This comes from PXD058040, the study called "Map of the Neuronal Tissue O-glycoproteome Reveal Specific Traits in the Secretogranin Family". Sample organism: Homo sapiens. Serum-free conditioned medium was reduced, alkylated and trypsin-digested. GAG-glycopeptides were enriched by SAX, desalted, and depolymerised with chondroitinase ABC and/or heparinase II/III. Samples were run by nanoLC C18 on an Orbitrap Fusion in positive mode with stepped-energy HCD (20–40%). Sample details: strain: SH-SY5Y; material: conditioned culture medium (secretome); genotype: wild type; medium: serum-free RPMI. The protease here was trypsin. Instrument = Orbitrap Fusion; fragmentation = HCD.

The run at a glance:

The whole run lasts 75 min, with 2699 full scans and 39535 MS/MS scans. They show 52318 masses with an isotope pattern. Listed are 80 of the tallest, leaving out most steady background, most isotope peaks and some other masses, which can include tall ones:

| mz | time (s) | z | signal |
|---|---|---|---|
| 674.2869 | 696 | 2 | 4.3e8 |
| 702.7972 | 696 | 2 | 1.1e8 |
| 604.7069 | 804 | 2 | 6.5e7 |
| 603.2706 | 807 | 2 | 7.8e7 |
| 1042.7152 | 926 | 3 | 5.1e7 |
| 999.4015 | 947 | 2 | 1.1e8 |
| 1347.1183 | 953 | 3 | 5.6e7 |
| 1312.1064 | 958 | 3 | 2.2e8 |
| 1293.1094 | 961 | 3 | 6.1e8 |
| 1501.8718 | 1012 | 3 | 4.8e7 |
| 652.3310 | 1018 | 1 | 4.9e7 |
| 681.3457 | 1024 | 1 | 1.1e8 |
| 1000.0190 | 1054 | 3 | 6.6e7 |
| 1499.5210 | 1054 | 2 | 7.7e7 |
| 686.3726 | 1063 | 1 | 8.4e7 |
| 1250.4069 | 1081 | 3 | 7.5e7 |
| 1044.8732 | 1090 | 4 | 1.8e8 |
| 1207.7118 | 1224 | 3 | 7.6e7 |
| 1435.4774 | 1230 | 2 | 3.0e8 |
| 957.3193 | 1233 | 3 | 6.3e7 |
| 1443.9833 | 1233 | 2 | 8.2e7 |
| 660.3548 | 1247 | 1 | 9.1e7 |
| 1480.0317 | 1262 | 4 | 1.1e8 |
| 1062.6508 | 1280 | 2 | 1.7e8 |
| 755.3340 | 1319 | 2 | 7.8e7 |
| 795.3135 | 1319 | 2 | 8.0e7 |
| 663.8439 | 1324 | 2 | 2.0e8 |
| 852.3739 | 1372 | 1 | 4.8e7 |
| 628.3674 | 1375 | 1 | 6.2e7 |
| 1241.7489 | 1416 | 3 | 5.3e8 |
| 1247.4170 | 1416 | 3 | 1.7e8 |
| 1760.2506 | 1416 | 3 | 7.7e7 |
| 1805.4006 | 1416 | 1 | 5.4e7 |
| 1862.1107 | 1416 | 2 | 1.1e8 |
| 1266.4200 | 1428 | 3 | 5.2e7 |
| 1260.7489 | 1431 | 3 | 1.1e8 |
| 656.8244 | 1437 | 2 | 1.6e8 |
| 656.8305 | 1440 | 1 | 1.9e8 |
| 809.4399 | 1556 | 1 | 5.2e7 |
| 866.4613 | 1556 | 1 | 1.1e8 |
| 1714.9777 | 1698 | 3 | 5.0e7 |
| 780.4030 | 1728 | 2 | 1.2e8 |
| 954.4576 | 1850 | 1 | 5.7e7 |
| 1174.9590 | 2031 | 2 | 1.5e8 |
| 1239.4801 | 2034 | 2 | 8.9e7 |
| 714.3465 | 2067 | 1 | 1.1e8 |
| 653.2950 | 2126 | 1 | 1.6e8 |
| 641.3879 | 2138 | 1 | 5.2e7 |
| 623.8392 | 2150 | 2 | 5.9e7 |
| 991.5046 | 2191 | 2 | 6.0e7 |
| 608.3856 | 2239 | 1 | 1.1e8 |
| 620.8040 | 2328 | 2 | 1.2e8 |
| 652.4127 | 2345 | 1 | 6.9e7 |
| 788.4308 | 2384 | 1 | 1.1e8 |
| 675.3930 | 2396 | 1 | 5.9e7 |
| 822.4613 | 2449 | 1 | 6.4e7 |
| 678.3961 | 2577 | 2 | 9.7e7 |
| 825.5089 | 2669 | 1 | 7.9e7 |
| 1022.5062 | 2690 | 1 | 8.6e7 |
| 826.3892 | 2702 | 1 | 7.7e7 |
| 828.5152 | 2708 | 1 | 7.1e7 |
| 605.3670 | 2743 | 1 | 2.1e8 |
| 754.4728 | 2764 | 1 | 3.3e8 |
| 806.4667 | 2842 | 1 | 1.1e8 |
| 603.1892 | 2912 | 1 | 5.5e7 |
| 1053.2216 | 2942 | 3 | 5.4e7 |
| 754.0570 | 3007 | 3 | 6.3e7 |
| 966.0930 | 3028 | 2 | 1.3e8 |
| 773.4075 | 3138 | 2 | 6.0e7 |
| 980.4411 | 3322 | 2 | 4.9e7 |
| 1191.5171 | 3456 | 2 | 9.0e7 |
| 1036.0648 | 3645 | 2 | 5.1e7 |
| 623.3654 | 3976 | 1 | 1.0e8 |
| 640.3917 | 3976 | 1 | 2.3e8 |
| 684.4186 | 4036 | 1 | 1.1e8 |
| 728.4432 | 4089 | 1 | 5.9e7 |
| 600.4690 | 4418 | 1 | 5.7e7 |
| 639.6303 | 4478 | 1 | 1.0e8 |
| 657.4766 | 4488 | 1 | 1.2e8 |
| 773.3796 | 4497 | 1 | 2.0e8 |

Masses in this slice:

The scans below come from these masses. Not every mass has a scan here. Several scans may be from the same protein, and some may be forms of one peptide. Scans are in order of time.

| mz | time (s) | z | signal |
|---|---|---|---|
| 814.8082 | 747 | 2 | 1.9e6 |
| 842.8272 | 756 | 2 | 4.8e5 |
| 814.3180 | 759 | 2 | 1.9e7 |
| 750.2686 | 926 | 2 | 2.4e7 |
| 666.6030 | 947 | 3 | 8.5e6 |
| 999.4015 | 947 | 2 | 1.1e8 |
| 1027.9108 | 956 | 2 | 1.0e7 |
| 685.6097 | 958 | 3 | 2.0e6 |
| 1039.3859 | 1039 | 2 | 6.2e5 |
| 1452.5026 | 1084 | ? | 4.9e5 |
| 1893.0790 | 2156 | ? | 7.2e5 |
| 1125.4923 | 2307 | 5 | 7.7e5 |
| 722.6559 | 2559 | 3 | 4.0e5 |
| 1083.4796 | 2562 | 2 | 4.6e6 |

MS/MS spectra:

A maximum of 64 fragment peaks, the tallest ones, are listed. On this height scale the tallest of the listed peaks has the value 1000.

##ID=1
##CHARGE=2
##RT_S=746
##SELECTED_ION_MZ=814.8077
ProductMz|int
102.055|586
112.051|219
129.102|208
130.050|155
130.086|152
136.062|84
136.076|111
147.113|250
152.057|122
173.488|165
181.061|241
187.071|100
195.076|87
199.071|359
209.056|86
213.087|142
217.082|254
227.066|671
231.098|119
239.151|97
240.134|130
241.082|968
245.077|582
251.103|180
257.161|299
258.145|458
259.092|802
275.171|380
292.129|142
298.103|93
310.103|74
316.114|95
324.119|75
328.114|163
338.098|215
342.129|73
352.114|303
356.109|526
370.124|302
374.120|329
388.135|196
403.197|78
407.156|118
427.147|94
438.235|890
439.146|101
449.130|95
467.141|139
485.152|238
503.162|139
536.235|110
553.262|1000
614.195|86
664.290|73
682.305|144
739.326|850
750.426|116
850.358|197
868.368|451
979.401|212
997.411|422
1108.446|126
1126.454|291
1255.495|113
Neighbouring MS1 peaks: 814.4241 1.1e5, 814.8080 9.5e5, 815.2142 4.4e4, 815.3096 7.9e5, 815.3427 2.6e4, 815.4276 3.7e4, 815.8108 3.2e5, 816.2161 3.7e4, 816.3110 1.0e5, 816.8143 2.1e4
Fragment assignments: a1 at 102.055; y1-H2O at 129.102; y1-NH3 at 130.086; imm. Y at 136.076; y1 at 147.113; internal EG at 187.071; a2 at 217.082; b2-H2O at 227.066; internal EE-CO at 231.098; internal EE-H2O at 241.082; b2 at 245.077; y2-H2O at 257.161; y2-NH3 at 258.145; internal EE at 259.092; y2 at 275.171; internal YQ at 292.129; internal EEG-H2O at 298.103; internal EEG at 316.114; b3-H2O at 356.109; internal EEE-H2O at 370.124; b3 at 374.120; internal EEE at 388.135; internal N(+0.98)YQ at 407.156; y3 at 438.235; b4-H2O at 485.152; b4 at 503.162; y4-NH3 at 536.235; y4 at 553.262; b5-H2O at 614.195; y5-H2O at 664.290; y5 at 682.305; y6 at 739.326; y7-H2O at 850.358; y7 at 868.368; y8-H2O at 979.401; y8 at 997.411; y9-H2O at 1108.446; y9 at 1126.454; y10 at 1255.495
Top candidate: EDEEEEEGEN(+0.98)YQK (99%)
Protein: Secretogranin-1 (CHGB, P05060)

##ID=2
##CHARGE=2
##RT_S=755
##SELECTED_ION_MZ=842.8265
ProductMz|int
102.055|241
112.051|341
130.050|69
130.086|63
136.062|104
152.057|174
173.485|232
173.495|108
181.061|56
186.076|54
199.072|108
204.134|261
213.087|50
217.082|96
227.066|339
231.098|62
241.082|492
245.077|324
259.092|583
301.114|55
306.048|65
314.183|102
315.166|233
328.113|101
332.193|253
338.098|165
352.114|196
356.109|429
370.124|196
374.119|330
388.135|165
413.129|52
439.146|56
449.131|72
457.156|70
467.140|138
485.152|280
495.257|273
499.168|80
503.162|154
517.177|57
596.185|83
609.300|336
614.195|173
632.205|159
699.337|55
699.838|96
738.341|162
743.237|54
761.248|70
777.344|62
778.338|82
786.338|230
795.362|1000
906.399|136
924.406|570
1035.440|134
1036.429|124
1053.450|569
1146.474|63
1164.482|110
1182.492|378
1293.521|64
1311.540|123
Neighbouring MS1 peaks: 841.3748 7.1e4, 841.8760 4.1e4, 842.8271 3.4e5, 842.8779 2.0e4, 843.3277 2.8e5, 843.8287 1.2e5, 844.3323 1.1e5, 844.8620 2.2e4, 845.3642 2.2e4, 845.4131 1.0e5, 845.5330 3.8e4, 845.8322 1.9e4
Fragment assignments: none
Top candidate: unidentified

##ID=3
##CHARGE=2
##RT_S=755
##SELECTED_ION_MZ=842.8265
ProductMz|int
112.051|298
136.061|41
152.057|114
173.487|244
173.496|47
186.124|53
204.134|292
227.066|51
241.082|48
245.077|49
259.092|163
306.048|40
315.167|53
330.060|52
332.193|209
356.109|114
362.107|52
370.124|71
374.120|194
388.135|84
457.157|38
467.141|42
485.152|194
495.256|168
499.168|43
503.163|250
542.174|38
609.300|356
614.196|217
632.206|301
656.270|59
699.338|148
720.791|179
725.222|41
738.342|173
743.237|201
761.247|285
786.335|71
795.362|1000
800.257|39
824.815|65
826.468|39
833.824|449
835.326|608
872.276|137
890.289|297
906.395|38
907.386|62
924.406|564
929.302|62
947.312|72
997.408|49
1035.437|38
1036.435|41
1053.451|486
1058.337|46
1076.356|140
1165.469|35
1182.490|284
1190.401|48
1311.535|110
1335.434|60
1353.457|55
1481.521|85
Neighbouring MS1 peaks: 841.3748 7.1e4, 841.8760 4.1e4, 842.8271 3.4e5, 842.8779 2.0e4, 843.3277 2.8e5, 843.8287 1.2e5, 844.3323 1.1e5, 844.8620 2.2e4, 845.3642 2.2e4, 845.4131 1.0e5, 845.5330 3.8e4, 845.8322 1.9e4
Fragment assignments: none
Top candidate: unknown

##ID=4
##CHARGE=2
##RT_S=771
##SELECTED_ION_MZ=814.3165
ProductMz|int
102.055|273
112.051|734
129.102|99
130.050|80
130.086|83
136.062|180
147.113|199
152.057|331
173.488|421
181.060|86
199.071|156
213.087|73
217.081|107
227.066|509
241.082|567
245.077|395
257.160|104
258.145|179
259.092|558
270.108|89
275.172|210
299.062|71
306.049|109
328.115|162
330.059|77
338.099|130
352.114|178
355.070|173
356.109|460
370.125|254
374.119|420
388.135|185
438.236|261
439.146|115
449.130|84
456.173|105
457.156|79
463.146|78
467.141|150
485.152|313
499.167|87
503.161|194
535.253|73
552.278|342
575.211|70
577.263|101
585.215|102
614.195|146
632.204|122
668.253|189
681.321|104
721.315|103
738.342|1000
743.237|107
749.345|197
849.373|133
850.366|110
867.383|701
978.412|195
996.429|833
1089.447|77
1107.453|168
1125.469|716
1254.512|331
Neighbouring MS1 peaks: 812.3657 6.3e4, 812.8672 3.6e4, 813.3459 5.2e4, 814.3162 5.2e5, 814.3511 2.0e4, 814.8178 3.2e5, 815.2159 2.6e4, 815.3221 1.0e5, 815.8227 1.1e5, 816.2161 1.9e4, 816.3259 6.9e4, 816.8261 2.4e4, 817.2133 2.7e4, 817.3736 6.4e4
Against scan 1, this peptide measures about 0.98 Da lighter. Shared peaks include scan 1's b2, b3, b4, y1, y2 and y3. Moved by the same mass: scan 1's y4 to 552.278, y5 to 681.321, y6 to 738.342, y7 to 867.383, y8 to 996.429.
Fragment assignments: a1 at 102.055; y1-H2O at 129.102; y1-NH3 at 130.086; y1 at 147.113; a2 at 217.081; b2-H2O at 227.066; internal EE-H2O at 241.082; b2 at 245.077; y2-H2O at 257.160; y2-NH3 at 258.145; internal EE at 259.092; y2 at 275.172; b3-H2O at 356.109; internal EEE-H2O at 370.125; b3 at 374.119; internal EEE at 388.135; y3 at 438.236; b4-H2O at 485.152; b4 at 503.161; y4-NH3 at 535.253; y4 at 552.278; b5-H2O at 614.195; b5 at 632.204; y5 at 681.321; y6-NH3 at 721.315; y6 at 738.342; b6-H2O at 743.237; y7-H2O at 849.373; y7-NH3 at 850.366; y7 at 867.383; y8-H2O at 978.412; y8 at 996.429; y9-H2O at 1107.453; y9 at 1125.469; y10 at 1254.512
Top candidate: EDEEEEEGENYQK (99%)
Protein: Secretogranin-1 (CHGB, P05060)

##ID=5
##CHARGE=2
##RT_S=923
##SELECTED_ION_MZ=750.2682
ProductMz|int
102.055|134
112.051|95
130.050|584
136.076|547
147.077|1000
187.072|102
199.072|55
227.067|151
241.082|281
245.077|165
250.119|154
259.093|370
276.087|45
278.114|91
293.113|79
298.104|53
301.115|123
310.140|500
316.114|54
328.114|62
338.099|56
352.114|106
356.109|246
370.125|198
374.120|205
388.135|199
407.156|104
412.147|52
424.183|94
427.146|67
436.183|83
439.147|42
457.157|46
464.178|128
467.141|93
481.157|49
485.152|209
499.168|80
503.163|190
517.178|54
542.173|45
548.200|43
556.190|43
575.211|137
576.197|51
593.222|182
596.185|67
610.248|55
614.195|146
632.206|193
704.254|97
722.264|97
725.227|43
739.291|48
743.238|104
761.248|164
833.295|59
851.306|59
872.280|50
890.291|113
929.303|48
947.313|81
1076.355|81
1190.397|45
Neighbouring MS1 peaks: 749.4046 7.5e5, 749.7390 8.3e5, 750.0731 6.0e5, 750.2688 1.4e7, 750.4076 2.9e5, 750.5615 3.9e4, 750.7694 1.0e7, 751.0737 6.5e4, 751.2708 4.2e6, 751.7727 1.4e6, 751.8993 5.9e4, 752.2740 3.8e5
Compared with scan 4, this peptide measures about 128.10 Da lighter. Recurring here: scan 4's b2, b3, b4 and b5. Shifted by that mass: scan 4's y2 to 147.077 (y1 here), y3 to 310.140 (y2 here), y4 to 424.183 (y3 here), y6 to 610.248 (y5 here), y7 to 739.291 (y6 here).
Fragment assignments: a1 at 102.055; y1-NH3 at 130.050; imm. Y at 136.076; y1 at 147.077; internal EG at 187.072; b2-H2O at 227.067; internal EE-H2O at 241.082; b2 at 245.077; internal NY-CO at 250.119; internal EE at 259.093; internal NY at 278.114; y2-NH3 at 293.113; internal EEG-H2O at 298.104; internal GEN at 301.115; y2 at 310.140; internal EEG at 316.114; b3-H2O at 356.109; internal EEE-H2O at 370.125; b3 at 374.120; internal EEE at 388.135; y3-NH3 at 407.156; y3 at 424.183; internal GENY at 464.178; b4-H2O at 485.152; b4 at 503.163; internal EEEE at 517.178; y5-NH3 at 593.222; y5 at 610.248; b5-H2O at 614.195; b5 at 632.206; y6-NH3 at 722.264; y6 at 739.291; b6-H2O at 743.238; b6 at 761.248; y7-NH3 at 851.306; b7-H2O at 872.280; b7 at 890.291; b8-H2O at 929.303; b8 at 947.313; b9 at 1076.355; b10 at 1190.397
Top candidate: EDEEEEEGENYQ (99%)
Protein: Secretogranin-1 (CHGB, P05060)

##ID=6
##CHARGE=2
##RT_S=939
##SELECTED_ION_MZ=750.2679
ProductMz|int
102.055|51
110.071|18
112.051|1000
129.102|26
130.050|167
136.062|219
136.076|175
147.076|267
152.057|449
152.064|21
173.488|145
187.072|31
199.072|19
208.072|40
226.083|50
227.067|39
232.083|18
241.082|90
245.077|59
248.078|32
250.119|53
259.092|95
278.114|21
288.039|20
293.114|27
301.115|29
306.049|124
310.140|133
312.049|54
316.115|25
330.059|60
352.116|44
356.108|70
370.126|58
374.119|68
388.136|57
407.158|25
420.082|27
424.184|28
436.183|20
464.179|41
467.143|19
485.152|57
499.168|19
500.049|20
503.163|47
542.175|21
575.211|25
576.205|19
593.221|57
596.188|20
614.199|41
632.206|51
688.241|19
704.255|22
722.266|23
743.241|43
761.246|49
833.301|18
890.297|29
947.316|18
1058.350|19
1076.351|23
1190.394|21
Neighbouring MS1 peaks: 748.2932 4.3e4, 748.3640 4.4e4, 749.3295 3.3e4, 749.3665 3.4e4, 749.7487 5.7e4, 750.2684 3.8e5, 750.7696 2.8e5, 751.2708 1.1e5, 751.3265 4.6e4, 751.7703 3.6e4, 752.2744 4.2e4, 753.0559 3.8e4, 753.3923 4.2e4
The same precursor as scan 5 and at about the same time. Shared peaks include scan 5's b6, b7, b8, b9, b10, y1, y2 and y3.
Fragment assignments: a1 at 102.055; y1-NH3 at 130.050; imm. Y at 136.076; y1 at 147.076; b2-H2O at 227.067; b2 at 245.077; y2-NH3 at 293.114; internal GEN at 301.115; y2 at 310.140; internal EEG at 316.115; b3-H2O at 356.108; internal EEE-H2O at 370.126; b3 at 374.119; internal EEE at 388.136; y3-NH3 at 407.158; y3 at 424.184; internal GENY at 464.179; b4-H2O at 485.152; b4 at 503.163; y5-NH3 at 593.221; b5-H2O at 614.199; b5 at 632.206; y6-NH3 at 722.266; b6-H2O at 743.241; b6 at 761.246; b7 at 890.297; b8 at 947.316; b9-H2O at 1058.350; b9 at 1076.351; b10 at 1190.394
Top candidate: EDEEEEEGENYQ (99%)
Protein: Secretogranin-1 (CHGB, P05060)

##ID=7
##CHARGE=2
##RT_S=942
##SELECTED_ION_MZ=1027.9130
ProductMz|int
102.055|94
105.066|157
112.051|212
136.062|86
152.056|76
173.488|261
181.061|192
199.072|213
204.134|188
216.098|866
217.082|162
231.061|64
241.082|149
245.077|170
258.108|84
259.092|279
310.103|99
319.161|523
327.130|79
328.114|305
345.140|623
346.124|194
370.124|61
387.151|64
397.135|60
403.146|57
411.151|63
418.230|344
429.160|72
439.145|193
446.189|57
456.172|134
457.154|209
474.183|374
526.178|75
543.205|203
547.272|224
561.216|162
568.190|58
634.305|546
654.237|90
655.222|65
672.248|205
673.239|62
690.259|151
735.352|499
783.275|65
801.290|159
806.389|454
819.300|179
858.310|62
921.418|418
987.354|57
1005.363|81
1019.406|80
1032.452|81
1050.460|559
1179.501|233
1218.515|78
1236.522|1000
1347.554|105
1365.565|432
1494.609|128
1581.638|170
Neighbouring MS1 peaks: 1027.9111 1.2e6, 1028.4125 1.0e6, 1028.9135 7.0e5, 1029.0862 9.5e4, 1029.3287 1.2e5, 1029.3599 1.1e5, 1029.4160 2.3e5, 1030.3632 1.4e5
Fragment assignments: imm. E at 102.055; b2-NH3 at 199.072; y1 at 204.134; b2 at 216.098; internal ES at 217.082; internal EE-H2O at 241.082; internal ED at 245.077; internal QE at 258.108; internal EE at 259.092; y2 at 319.161; b3-H2O at 327.130; b3-NH3 at 328.114; b3 at 345.140; internal EES at 346.124; internal QEE at 387.151; internal SEEG at 403.146; y3 at 418.230; a4 at 446.189; b4-H2O at 456.172; b4-NH3 at 457.154; b4 at 474.183; b5-H2O at 543.205; y4 at 547.272; b5 at 561.216; y5 at 634.305; b6-H2O at 672.248; b6 at 690.259; y6 at 735.352; b7-H2O at 801.290; y7 at 806.389; b7 at 819.300; b8-H2O at 858.310; y8 at 921.418; b9-H2O at 987.354; b9 at 1005.363; prec-NH3++ at 1019.406; y9-H2O at 1032.452; y9 at 1050.460; y10 at 1179.501; y11-H2O at 1218.515; y11 at 1236.522; y12-H2O at 1347.554; y12 at 1365.565; y13 at 1494.609; y14 at 1581.638
Top candidate: SQEESEEGEEDATSEVDK(+57.02) (70%); alternatively other (30%)
Protein: Secretogranin-1 (CHGB, P05060), if the peptide is right

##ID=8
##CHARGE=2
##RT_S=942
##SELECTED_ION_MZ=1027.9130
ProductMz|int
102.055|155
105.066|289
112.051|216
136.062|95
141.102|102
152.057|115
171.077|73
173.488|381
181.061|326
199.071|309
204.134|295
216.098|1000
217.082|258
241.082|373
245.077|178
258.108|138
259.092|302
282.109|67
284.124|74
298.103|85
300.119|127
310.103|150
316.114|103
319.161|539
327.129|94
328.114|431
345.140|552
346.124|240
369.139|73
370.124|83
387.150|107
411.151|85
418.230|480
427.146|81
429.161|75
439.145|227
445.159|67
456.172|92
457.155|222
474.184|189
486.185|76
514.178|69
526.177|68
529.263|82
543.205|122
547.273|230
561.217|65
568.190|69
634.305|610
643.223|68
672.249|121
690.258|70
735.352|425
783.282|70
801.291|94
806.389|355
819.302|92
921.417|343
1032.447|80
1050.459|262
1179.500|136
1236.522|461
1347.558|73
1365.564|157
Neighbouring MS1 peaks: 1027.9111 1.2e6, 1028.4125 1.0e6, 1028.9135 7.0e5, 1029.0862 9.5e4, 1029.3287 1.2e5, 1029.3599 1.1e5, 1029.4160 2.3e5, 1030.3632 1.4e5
Fragment assignments: imm. E at 102.055; b2-NH3 at 199.071; y1 at 204.134; b2 at 216.098; internal ES at 217.082; internal EE-H2O at 241.082; internal ED at 245.077; internal QE at 258.108; internal EE at 259.092; internal EEG-H2O at 298.103; internal EEG at 316.114; y2 at 319.161; b3-H2O at 327.129; b3-NH3 at 328.114; b3 at 345.140; internal EES at 346.124; internal QEE-H2O at 369.139; internal QEE at 387.150; y3 at 418.230; internal EEGE at 445.159; b4-H2O at 456.172; b4-NH3 at 457.155; b4 at 474.184; y4-H2O at 529.263; b5-H2O at 543.205; y4 at 547.273; b5 at 561.217; y5 at 634.305; b6-H2O at 672.249; b6 at 690.258; y6 at 735.352; b7-H2O at 801.291; y7 at 806.389; b7 at 819.302; y8 at 921.417; y9-H2O at 1032.447; y9 at 1050.459; y10 at 1179.500; y11 at 1236.522; y12-H2O at 1347.558; y12 at 1365.564
Top candidate: SQEESEEGEEDATSEVDK(+57.02) (70%); alternatively other (30%)
Protein: Secretogranin-1 (CHGB, P05060), if the peptide is right

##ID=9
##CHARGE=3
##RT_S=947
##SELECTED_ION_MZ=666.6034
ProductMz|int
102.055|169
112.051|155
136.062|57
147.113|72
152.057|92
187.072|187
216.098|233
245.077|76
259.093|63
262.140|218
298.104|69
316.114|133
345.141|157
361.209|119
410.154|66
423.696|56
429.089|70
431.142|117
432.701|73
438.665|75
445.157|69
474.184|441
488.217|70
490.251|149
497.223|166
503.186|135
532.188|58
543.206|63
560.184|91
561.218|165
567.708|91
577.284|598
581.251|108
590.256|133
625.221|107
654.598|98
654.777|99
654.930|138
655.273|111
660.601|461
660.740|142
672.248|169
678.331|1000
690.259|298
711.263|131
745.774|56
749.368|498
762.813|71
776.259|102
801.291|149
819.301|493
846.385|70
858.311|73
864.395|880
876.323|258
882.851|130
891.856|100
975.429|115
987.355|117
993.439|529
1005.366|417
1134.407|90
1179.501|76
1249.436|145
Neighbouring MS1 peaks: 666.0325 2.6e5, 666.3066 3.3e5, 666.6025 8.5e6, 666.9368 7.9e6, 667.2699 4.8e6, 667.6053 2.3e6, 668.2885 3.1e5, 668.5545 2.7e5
Fragment assignments: imm. E at 102.055; y1 at 147.113; internal EG at 187.072; b2 at 216.098; internal ED at 245.077; internal EE at 259.093; y2 at 262.140; internal EEG-H2O at 298.104; internal EEG at 316.114; b3 at 345.141; y3 at 361.209; y8-H2O++ at 423.696; internal GEED at 431.142; y8++ at 432.701; internal EEGE at 445.157; b4 at 474.184; y9-H2O++ at 488.217; y4 at 490.251; y9++ at 497.223; b5-H2O at 543.206; b5 at 561.218; y5 at 577.284; y11-H2O++ at 581.251; y11++ at 590.256; y12++ at 654.777; y12++ iso1 at 655.273; prec-H2O+++ at 660.601; b6-H2O at 672.248; y6 at 678.331; b6 at 690.259; y7 at 749.368; y14++ at 762.813; b7-H2O at 801.291; b7 at 819.301; y8-H2O at 846.385; b8-H2O at 858.311; y8 at 864.395; b8 at 876.323; y16-H2O++ at 882.851; y16++ at 891.856; y9-H2O at 975.429; b9-H2O at 987.355; y9 at 993.439; b9 at 1005.366; b10 at 1134.407; y11 at 1179.501; b11 at 1249.436
Top candidate: SQEESEEGEEDATSEVDK (99%)
Protein: Secretogranin-1 (CHGB, P05060)

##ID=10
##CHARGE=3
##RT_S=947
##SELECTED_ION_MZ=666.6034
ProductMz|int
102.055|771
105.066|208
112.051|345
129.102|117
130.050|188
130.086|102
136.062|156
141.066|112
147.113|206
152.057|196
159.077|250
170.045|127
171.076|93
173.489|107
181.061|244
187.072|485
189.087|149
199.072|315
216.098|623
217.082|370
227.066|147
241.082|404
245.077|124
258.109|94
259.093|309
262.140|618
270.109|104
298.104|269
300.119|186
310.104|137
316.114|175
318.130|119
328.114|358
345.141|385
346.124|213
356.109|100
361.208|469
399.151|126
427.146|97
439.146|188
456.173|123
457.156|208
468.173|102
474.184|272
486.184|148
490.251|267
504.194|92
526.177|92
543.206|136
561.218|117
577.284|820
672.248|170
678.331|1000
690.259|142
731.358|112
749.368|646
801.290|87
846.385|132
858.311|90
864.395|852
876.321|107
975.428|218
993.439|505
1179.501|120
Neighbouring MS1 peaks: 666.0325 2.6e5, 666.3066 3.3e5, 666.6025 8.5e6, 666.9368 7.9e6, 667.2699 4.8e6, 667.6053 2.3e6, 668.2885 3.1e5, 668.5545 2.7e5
The same precursor as scan 9 and at about the same time. Recurring here: that scan's y3, y4, y5, y6, y7, y8, y9 and y11.
Fragment assignments: imm. E at 102.055; y1-H2O at 129.102; y1-NH3 at 130.086; y1 at 147.113; internal EG-CO at 159.077; internal TS-H2O at 171.076; internal EG at 187.072; internal TS at 189.087; b2-NH3 at 199.072; b2 at 216.098; internal ES at 217.082; internal ED-H2O at 227.066; internal EE-H2O at 241.082; internal ED at 245.077; internal QE at 258.109; internal EE at 259.093; y2 at 262.140; internal EEG-H2O at 298.104; internal TSE-H2O at 300.119; internal EEG at 316.114; internal TSE at 318.130; b3-NH3 at 328.114; b3 at 345.141; internal EES at 346.124; y3 at 361.208; b4-H2O at 456.173; b4-NH3 at 457.156; b4 at 474.184; y4 at 490.251; b5-H2O at 543.206; b5 at 561.218; y5 at 577.284; b6-H2O at 672.248; y6 at 678.331; b6 at 690.259; y7-H2O at 731.358; y7 at 749.368; b7-H2O at 801.290; y8-H2O at 846.385; b8-H2O at 858.311; y8 at 864.395; b8 at 876.321; y9-H2O at 975.428; y9 at 993.439; y11 at 1179.501
Top candidate: SQEESEEGEEDATSEVDK (99%)
Protein: Secretogranin-1 (CHGB, P05060)

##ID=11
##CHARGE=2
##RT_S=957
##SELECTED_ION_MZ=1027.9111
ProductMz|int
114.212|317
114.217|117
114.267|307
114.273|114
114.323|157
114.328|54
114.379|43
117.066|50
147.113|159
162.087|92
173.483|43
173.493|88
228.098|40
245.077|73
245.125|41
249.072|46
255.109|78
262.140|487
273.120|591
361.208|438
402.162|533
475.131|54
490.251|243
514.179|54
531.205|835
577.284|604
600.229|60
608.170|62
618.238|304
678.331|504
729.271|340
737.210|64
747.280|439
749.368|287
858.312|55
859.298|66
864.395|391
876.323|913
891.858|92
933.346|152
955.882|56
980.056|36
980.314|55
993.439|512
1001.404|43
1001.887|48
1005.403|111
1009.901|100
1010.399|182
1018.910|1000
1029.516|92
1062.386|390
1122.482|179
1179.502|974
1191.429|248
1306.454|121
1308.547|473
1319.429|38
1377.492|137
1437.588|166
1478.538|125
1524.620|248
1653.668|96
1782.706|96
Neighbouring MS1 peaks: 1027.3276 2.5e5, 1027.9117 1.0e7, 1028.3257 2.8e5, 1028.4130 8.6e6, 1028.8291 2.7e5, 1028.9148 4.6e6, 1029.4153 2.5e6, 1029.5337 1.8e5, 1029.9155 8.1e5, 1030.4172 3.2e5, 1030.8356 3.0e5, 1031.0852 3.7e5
Compared with scan 9, the neutral mass is about 57.02 Da heavier. Recurring here: scan 9's y4, y5, y6, y7, y8, y9, y11 and y16++. Shifted by that mass: that scan's b2 to 273.120, b3 to 402.162, b4 to 531.205, b5 to 618.238, b6 to 747.280.
Fragment assignments: a1 at 117.066; y1 at 147.113; internal ED at 245.077; a2 at 245.125; b2-H2O at 255.109; y2 at 262.140; b2 at 273.120; y3 at 361.208; b3 at 402.162; y4 at 490.251; b4-NH3 at 514.179; b4 at 531.205; y5 at 577.284; b5-H2O at 600.229; b5 at 618.238; y6 at 678.331; b6-H2O at 729.271; b6 at 747.280; y7 at 749.368; b7-H2O at 858.312; b7-NH3 at 859.298; y8 at 864.395; b7 at 876.323; y16++ at 891.858; b8 at 933.346; y17++ at 955.882; y9 at 993.439; prec-H2O++ at 1018.910; b9 at 1062.386; y10 at 1122.482; y11 at 1179.502; b10 at 1191.429; b11 at 1306.454; y12 at 1308.547; b12 at 1377.492; y13 at 1437.588; b13 at 1478.538; y14 at 1524.620; y15 at 1653.668; y16 at 1782.706
Top candidate: (+57.02)-SQEESEEGEEDATSEVDK (85%); alternatively other (15%)
Protein: Secretogranin-1 (CHGB, P05060)

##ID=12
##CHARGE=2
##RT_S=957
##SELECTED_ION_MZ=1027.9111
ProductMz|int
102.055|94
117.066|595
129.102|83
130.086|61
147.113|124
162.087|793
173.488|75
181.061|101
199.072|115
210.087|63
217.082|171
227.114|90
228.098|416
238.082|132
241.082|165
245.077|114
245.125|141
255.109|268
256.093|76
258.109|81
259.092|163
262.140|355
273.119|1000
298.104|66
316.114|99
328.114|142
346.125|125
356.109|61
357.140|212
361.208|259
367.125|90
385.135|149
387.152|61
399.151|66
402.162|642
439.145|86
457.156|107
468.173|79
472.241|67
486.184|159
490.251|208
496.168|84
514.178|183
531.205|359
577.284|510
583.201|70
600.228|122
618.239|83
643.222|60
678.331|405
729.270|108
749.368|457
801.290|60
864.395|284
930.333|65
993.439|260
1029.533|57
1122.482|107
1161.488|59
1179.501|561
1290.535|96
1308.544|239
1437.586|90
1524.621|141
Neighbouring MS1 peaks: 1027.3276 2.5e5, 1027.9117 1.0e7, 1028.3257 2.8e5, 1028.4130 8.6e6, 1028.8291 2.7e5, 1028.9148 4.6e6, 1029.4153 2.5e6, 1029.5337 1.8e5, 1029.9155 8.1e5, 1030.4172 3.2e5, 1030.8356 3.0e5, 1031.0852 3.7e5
Same precursor as scan 11 and at about the same time. The peaks in common include that scan's y7, y8, y9, y10, y11, y12, y13 and y14.
Fragment assignments: imm. E at 102.055; a1 at 117.066; y1-H2O at 129.102; y1-NH3 at 130.086; y1 at 147.113; internal ES-H2O at 199.072; internal ES at 217.082; internal EE-H2O at 241.082; internal ED at 245.077; a2 at 245.125; b2-H2O at 255.109; b2-NH3 at 256.093; internal QE at 258.109; internal EE at 259.092; y2 at 262.140; b2 at 273.119; internal EEG-H2O at 298.104; internal EEG at 316.114; internal EES-H2O at 328.114; internal EES at 346.125; y3 at 361.208; b3-NH3 at 385.135; internal QEE at 387.152; b3 at 402.162; y4-H2O at 472.241; y4 at 490.251; b4-NH3 at 514.178; b4 at 531.205; y5 at 577.284; b5-H2O at 600.228; b5 at 618.239; y6 at 678.331; b6-H2O at 729.270; y7 at 749.368; y8 at 864.395; y9 at 993.439; y10 at 1122.482; y11-H2O at 1161.488; y11 at 1179.501; y12-H2O at 1290.535; y12 at 1308.544; y13 at 1437.586; y14 at 1524.621
Top candidate: (+57.02)-SQEESEEGEEDATSEVDK (70%); alternatively other (30%)
Protein: Secretogranin-1 (CHGB, P05060), if the peptide is right

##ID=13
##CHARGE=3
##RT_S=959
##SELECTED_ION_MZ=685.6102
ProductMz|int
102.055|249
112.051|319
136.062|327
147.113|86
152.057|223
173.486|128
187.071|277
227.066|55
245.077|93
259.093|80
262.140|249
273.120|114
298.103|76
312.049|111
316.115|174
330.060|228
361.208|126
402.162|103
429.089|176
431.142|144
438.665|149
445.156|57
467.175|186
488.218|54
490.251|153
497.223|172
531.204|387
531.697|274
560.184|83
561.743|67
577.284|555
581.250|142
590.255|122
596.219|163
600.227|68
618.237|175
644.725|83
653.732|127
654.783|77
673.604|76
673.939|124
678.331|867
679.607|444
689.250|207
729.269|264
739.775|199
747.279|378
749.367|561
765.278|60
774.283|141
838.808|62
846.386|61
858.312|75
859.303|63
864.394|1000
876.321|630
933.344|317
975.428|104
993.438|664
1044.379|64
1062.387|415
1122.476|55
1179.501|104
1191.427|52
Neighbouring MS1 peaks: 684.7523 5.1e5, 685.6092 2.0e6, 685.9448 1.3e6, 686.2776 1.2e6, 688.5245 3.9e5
Same neutral mass as scan 11, in a different charge state and at about the same time. Shared peaks include that scan's y4, y5, y6, y7, y8, y9, y10 and y11.
Fragment assignments: imm. E at 102.055; y1 at 147.113; internal EG at 187.071; internal ED-H2O at 227.066; internal ED at 245.077; internal EE at 259.093; y2 at 262.140; b2 at 273.120; internal EEG-H2O at 298.103; internal EEG at 316.115; y3 at 361.208; b3 at 402.162; internal GEED at 431.142; internal EEGE at 445.156; y9-H2O++ at 488.218; y4 at 490.251; y9++ at 497.223; b4 at 531.204; y10++ at 561.743; y5 at 577.284; y11-H2O++ at 581.250; y11++ at 590.255; b5-H2O at 600.227; b5 at 618.237; y6 at 678.331; prec-H2O+++ at 679.607; b6-H2O at 729.269; b6 at 747.279; y7 at 749.367; y8-H2O at 846.386; b7-H2O at 858.312; b7-NH3 at 859.303; y8 at 864.394; b7 at 876.321; b8 at 933.344; y9-H2O at 975.428; y9 at 993.438; b9-H2O at 1044.379; b9 at 1062.387; y10 at 1122.476; y11 at 1179.501; b10 at 1191.427
Top candidate: (+57.02)-SQEESEEGEEDATSEVDK (70%); alternatively other (30%)
Protein: Secretogranin-1 (CHGB, P05060), if the peptide is right

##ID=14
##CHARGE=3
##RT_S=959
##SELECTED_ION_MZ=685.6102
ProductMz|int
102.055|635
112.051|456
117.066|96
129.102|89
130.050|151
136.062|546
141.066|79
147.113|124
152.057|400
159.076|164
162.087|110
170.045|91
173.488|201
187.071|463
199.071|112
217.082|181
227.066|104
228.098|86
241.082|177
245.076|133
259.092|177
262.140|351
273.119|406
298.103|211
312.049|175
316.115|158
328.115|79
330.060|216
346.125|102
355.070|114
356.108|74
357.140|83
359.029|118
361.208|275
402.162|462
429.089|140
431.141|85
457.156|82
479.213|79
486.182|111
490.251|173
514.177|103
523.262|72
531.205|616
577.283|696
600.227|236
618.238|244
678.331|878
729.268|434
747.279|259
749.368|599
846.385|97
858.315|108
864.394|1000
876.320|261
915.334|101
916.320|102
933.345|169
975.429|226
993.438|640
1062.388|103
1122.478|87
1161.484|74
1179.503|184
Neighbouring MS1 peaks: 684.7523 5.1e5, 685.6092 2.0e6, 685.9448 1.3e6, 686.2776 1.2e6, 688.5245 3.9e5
The same neutral mass as scan 11, at another charge and at about the same time. Recurring here: scan 11's y4, y5, y6, y7, y8, y9, y10 and y11.
Fragment assignments: imm. E at 102.055; a1 at 117.066; y1-H2O at 129.102; y1 at 147.113; internal EG-CO at 159.076; internal EG at 187.071; internal ES-H2O at 199.071; internal ES at 217.082; internal ED-H2O at 227.066; internal EE-H2O at 241.082; internal ED at 245.076; internal EE at 259.092; y2 at 262.140; b2 at 273.119; internal EEG-H2O at 298.103; internal EEG at 316.115; internal EES-H2O at 328.115; internal EES at 346.125; y3 at 361.208; b3 at 402.162; internal GEED at 431.141; y4 at 490.251; b4-NH3 at 514.177; b4 at 531.205; y5 at 577.283; b5-H2O at 600.227; b5 at 618.238; y6 at 678.331; b6-H2O at 729.268; b6 at 747.279; y7 at 749.368; y8-H2O at 846.385; b7-H2O at 858.315; y8 at 864.394; b7 at 876.320; b8-H2O at 915.334; b8-NH3 at 916.320; b8 at 933.345; y9-H2O at 975.429; y9 at 993.438; b9 at 1062.388; y10 at 1122.478; y11-H2O at 1161.484; y11 at 1179.503
Top candidate: (+57.02)-SQEESEEGEEDATSEVDK (70%); alternatively other (30%)
Protein: Secretogranin-1 (CHGB, P05060), if the peptide is right

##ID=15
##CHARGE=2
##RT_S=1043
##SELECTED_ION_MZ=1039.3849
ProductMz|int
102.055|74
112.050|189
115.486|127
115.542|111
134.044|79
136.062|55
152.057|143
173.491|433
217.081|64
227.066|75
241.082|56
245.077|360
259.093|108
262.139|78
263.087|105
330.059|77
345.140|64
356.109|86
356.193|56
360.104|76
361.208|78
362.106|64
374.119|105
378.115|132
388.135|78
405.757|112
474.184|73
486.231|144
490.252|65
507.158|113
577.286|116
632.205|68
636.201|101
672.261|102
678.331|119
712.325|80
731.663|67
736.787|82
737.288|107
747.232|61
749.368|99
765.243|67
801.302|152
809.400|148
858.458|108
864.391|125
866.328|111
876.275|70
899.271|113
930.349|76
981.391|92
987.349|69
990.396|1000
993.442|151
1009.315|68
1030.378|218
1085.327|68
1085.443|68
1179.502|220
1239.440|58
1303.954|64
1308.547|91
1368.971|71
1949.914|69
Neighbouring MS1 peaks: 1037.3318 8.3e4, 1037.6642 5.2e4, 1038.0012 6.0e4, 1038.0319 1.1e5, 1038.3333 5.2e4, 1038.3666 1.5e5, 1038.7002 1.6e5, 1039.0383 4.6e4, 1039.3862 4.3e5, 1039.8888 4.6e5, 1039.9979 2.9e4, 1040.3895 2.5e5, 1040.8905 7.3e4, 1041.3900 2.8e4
Relative to scan 11, this peptide measures about 22.95 Da heavier. The peaks in common include that scan's y4, y5, y6, y7, y8, y9, y11 and y12. Moved by the same mass: that scan's b7 to 899.271, b9 to 1085.327.
Fragment assignments: imm. E at 102.055; y2 at 262.139; b3 at 345.140; internal EED-H2O at 356.109; y3 at 361.208; internal EED at 374.119; b4 at 474.184; y4 at 490.252; y5 at 577.286; y6 at 678.331; y7 at 749.368; y8 at 864.391; b7 at 899.271; b9-H3PO4 at 987.349; prec-H3PO4++ at 990.396; y9 at 993.442; prec-H2O++ at 1030.378; b9 at 1085.327; y11 at 1179.502; y12 at 1308.547
Top candidate: SQEES(+79.97)EEGEEDATSEVDK (95%)
Protein: Secretogranin-1 (CHGB, P05060)

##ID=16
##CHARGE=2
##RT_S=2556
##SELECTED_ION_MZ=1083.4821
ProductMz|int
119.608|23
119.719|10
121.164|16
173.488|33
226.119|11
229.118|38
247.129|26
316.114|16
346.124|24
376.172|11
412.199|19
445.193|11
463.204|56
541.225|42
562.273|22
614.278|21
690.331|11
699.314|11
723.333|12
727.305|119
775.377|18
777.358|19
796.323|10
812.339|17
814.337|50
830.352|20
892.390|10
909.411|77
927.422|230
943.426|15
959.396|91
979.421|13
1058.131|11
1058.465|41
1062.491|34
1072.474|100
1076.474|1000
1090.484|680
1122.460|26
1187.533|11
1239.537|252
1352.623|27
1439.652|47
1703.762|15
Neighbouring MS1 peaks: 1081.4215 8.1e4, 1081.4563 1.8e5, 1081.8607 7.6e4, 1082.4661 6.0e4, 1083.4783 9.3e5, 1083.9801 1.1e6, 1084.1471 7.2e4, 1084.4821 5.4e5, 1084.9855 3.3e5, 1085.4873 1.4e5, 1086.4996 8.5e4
Fragment assignments: internal PQ at 226.119; y2-H2O at 229.118; y2 at 247.129; b3 at 316.114; internal SEE at 346.124; y3 at 376.172; internal PQW at 412.199; y4-H2O at 445.193; y4 at 463.204; b5 at 541.225; y5 at 562.273; internal PSDSQV at 614.278; y6 at 690.331; a6 at 699.314; b6 at 727.305; internal PQWSLY at 775.377; y7 at 777.358; b7-H2O at 796.323; b7 at 814.337; y8 at 892.390; b8-H2O at 909.411; b8 at 927.422; y9 at 979.421; y10-H2O at 1058.465; a9 at 1062.491; b9-H2O at 1072.474; y10 at 1076.474; b9 at 1090.484; b10 at 1187.533; y11 at 1239.537; y12 at 1352.623; y13 at 1439.652; b15 at 1703.762
Top candidate: ADEPQWSLYPSDSQVSEEV (99%)
Protein: Secretogranin-1 (CHGB, P05060)

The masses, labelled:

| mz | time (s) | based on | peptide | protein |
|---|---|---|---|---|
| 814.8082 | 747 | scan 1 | EDEEEEEGEN(+0.98)YQK | CHGB |
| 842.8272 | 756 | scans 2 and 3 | not assigned | - |
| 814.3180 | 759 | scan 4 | EDEEEEEGENYQK | CHGB |
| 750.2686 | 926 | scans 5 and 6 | EDEEEEEGENYQ | CHGB |
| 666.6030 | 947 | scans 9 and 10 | SQEESEEGEEDATSEVDK | CHGB |
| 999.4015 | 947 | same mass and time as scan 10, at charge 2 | SQEESEEGEEDATSEVDK | CHGB |
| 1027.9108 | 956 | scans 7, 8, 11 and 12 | (+57.02)-SQEESEEGEEDATSEVDK | CHGB |
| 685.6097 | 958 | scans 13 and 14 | (+57.02)-SQEESEEGEEDATSEVDK (uncertain) | CHGB, if the peptide is right |
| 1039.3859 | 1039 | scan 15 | SQEES(+79.97)EEGEEDATSEVDK | CHGB |
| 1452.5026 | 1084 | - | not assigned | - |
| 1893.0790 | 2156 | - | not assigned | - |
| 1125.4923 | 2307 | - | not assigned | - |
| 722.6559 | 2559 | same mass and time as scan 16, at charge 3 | ADEPQWSLYPSDSQVSEEV | CHGB |
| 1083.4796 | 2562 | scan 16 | ADEPQWSLYPSDSQVSEEV | CHGB |

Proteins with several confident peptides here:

- Scans 1, 4, 5, 6, 9, 10, 11, 15 and 16: 4 peptides of Secretogranin-1 (CHGB, P05060). These scans cover residues 134-152, 163-175 and 259-276 of its 677 residues. Scans 7, 8, 12, 13 and 14 may belong here too.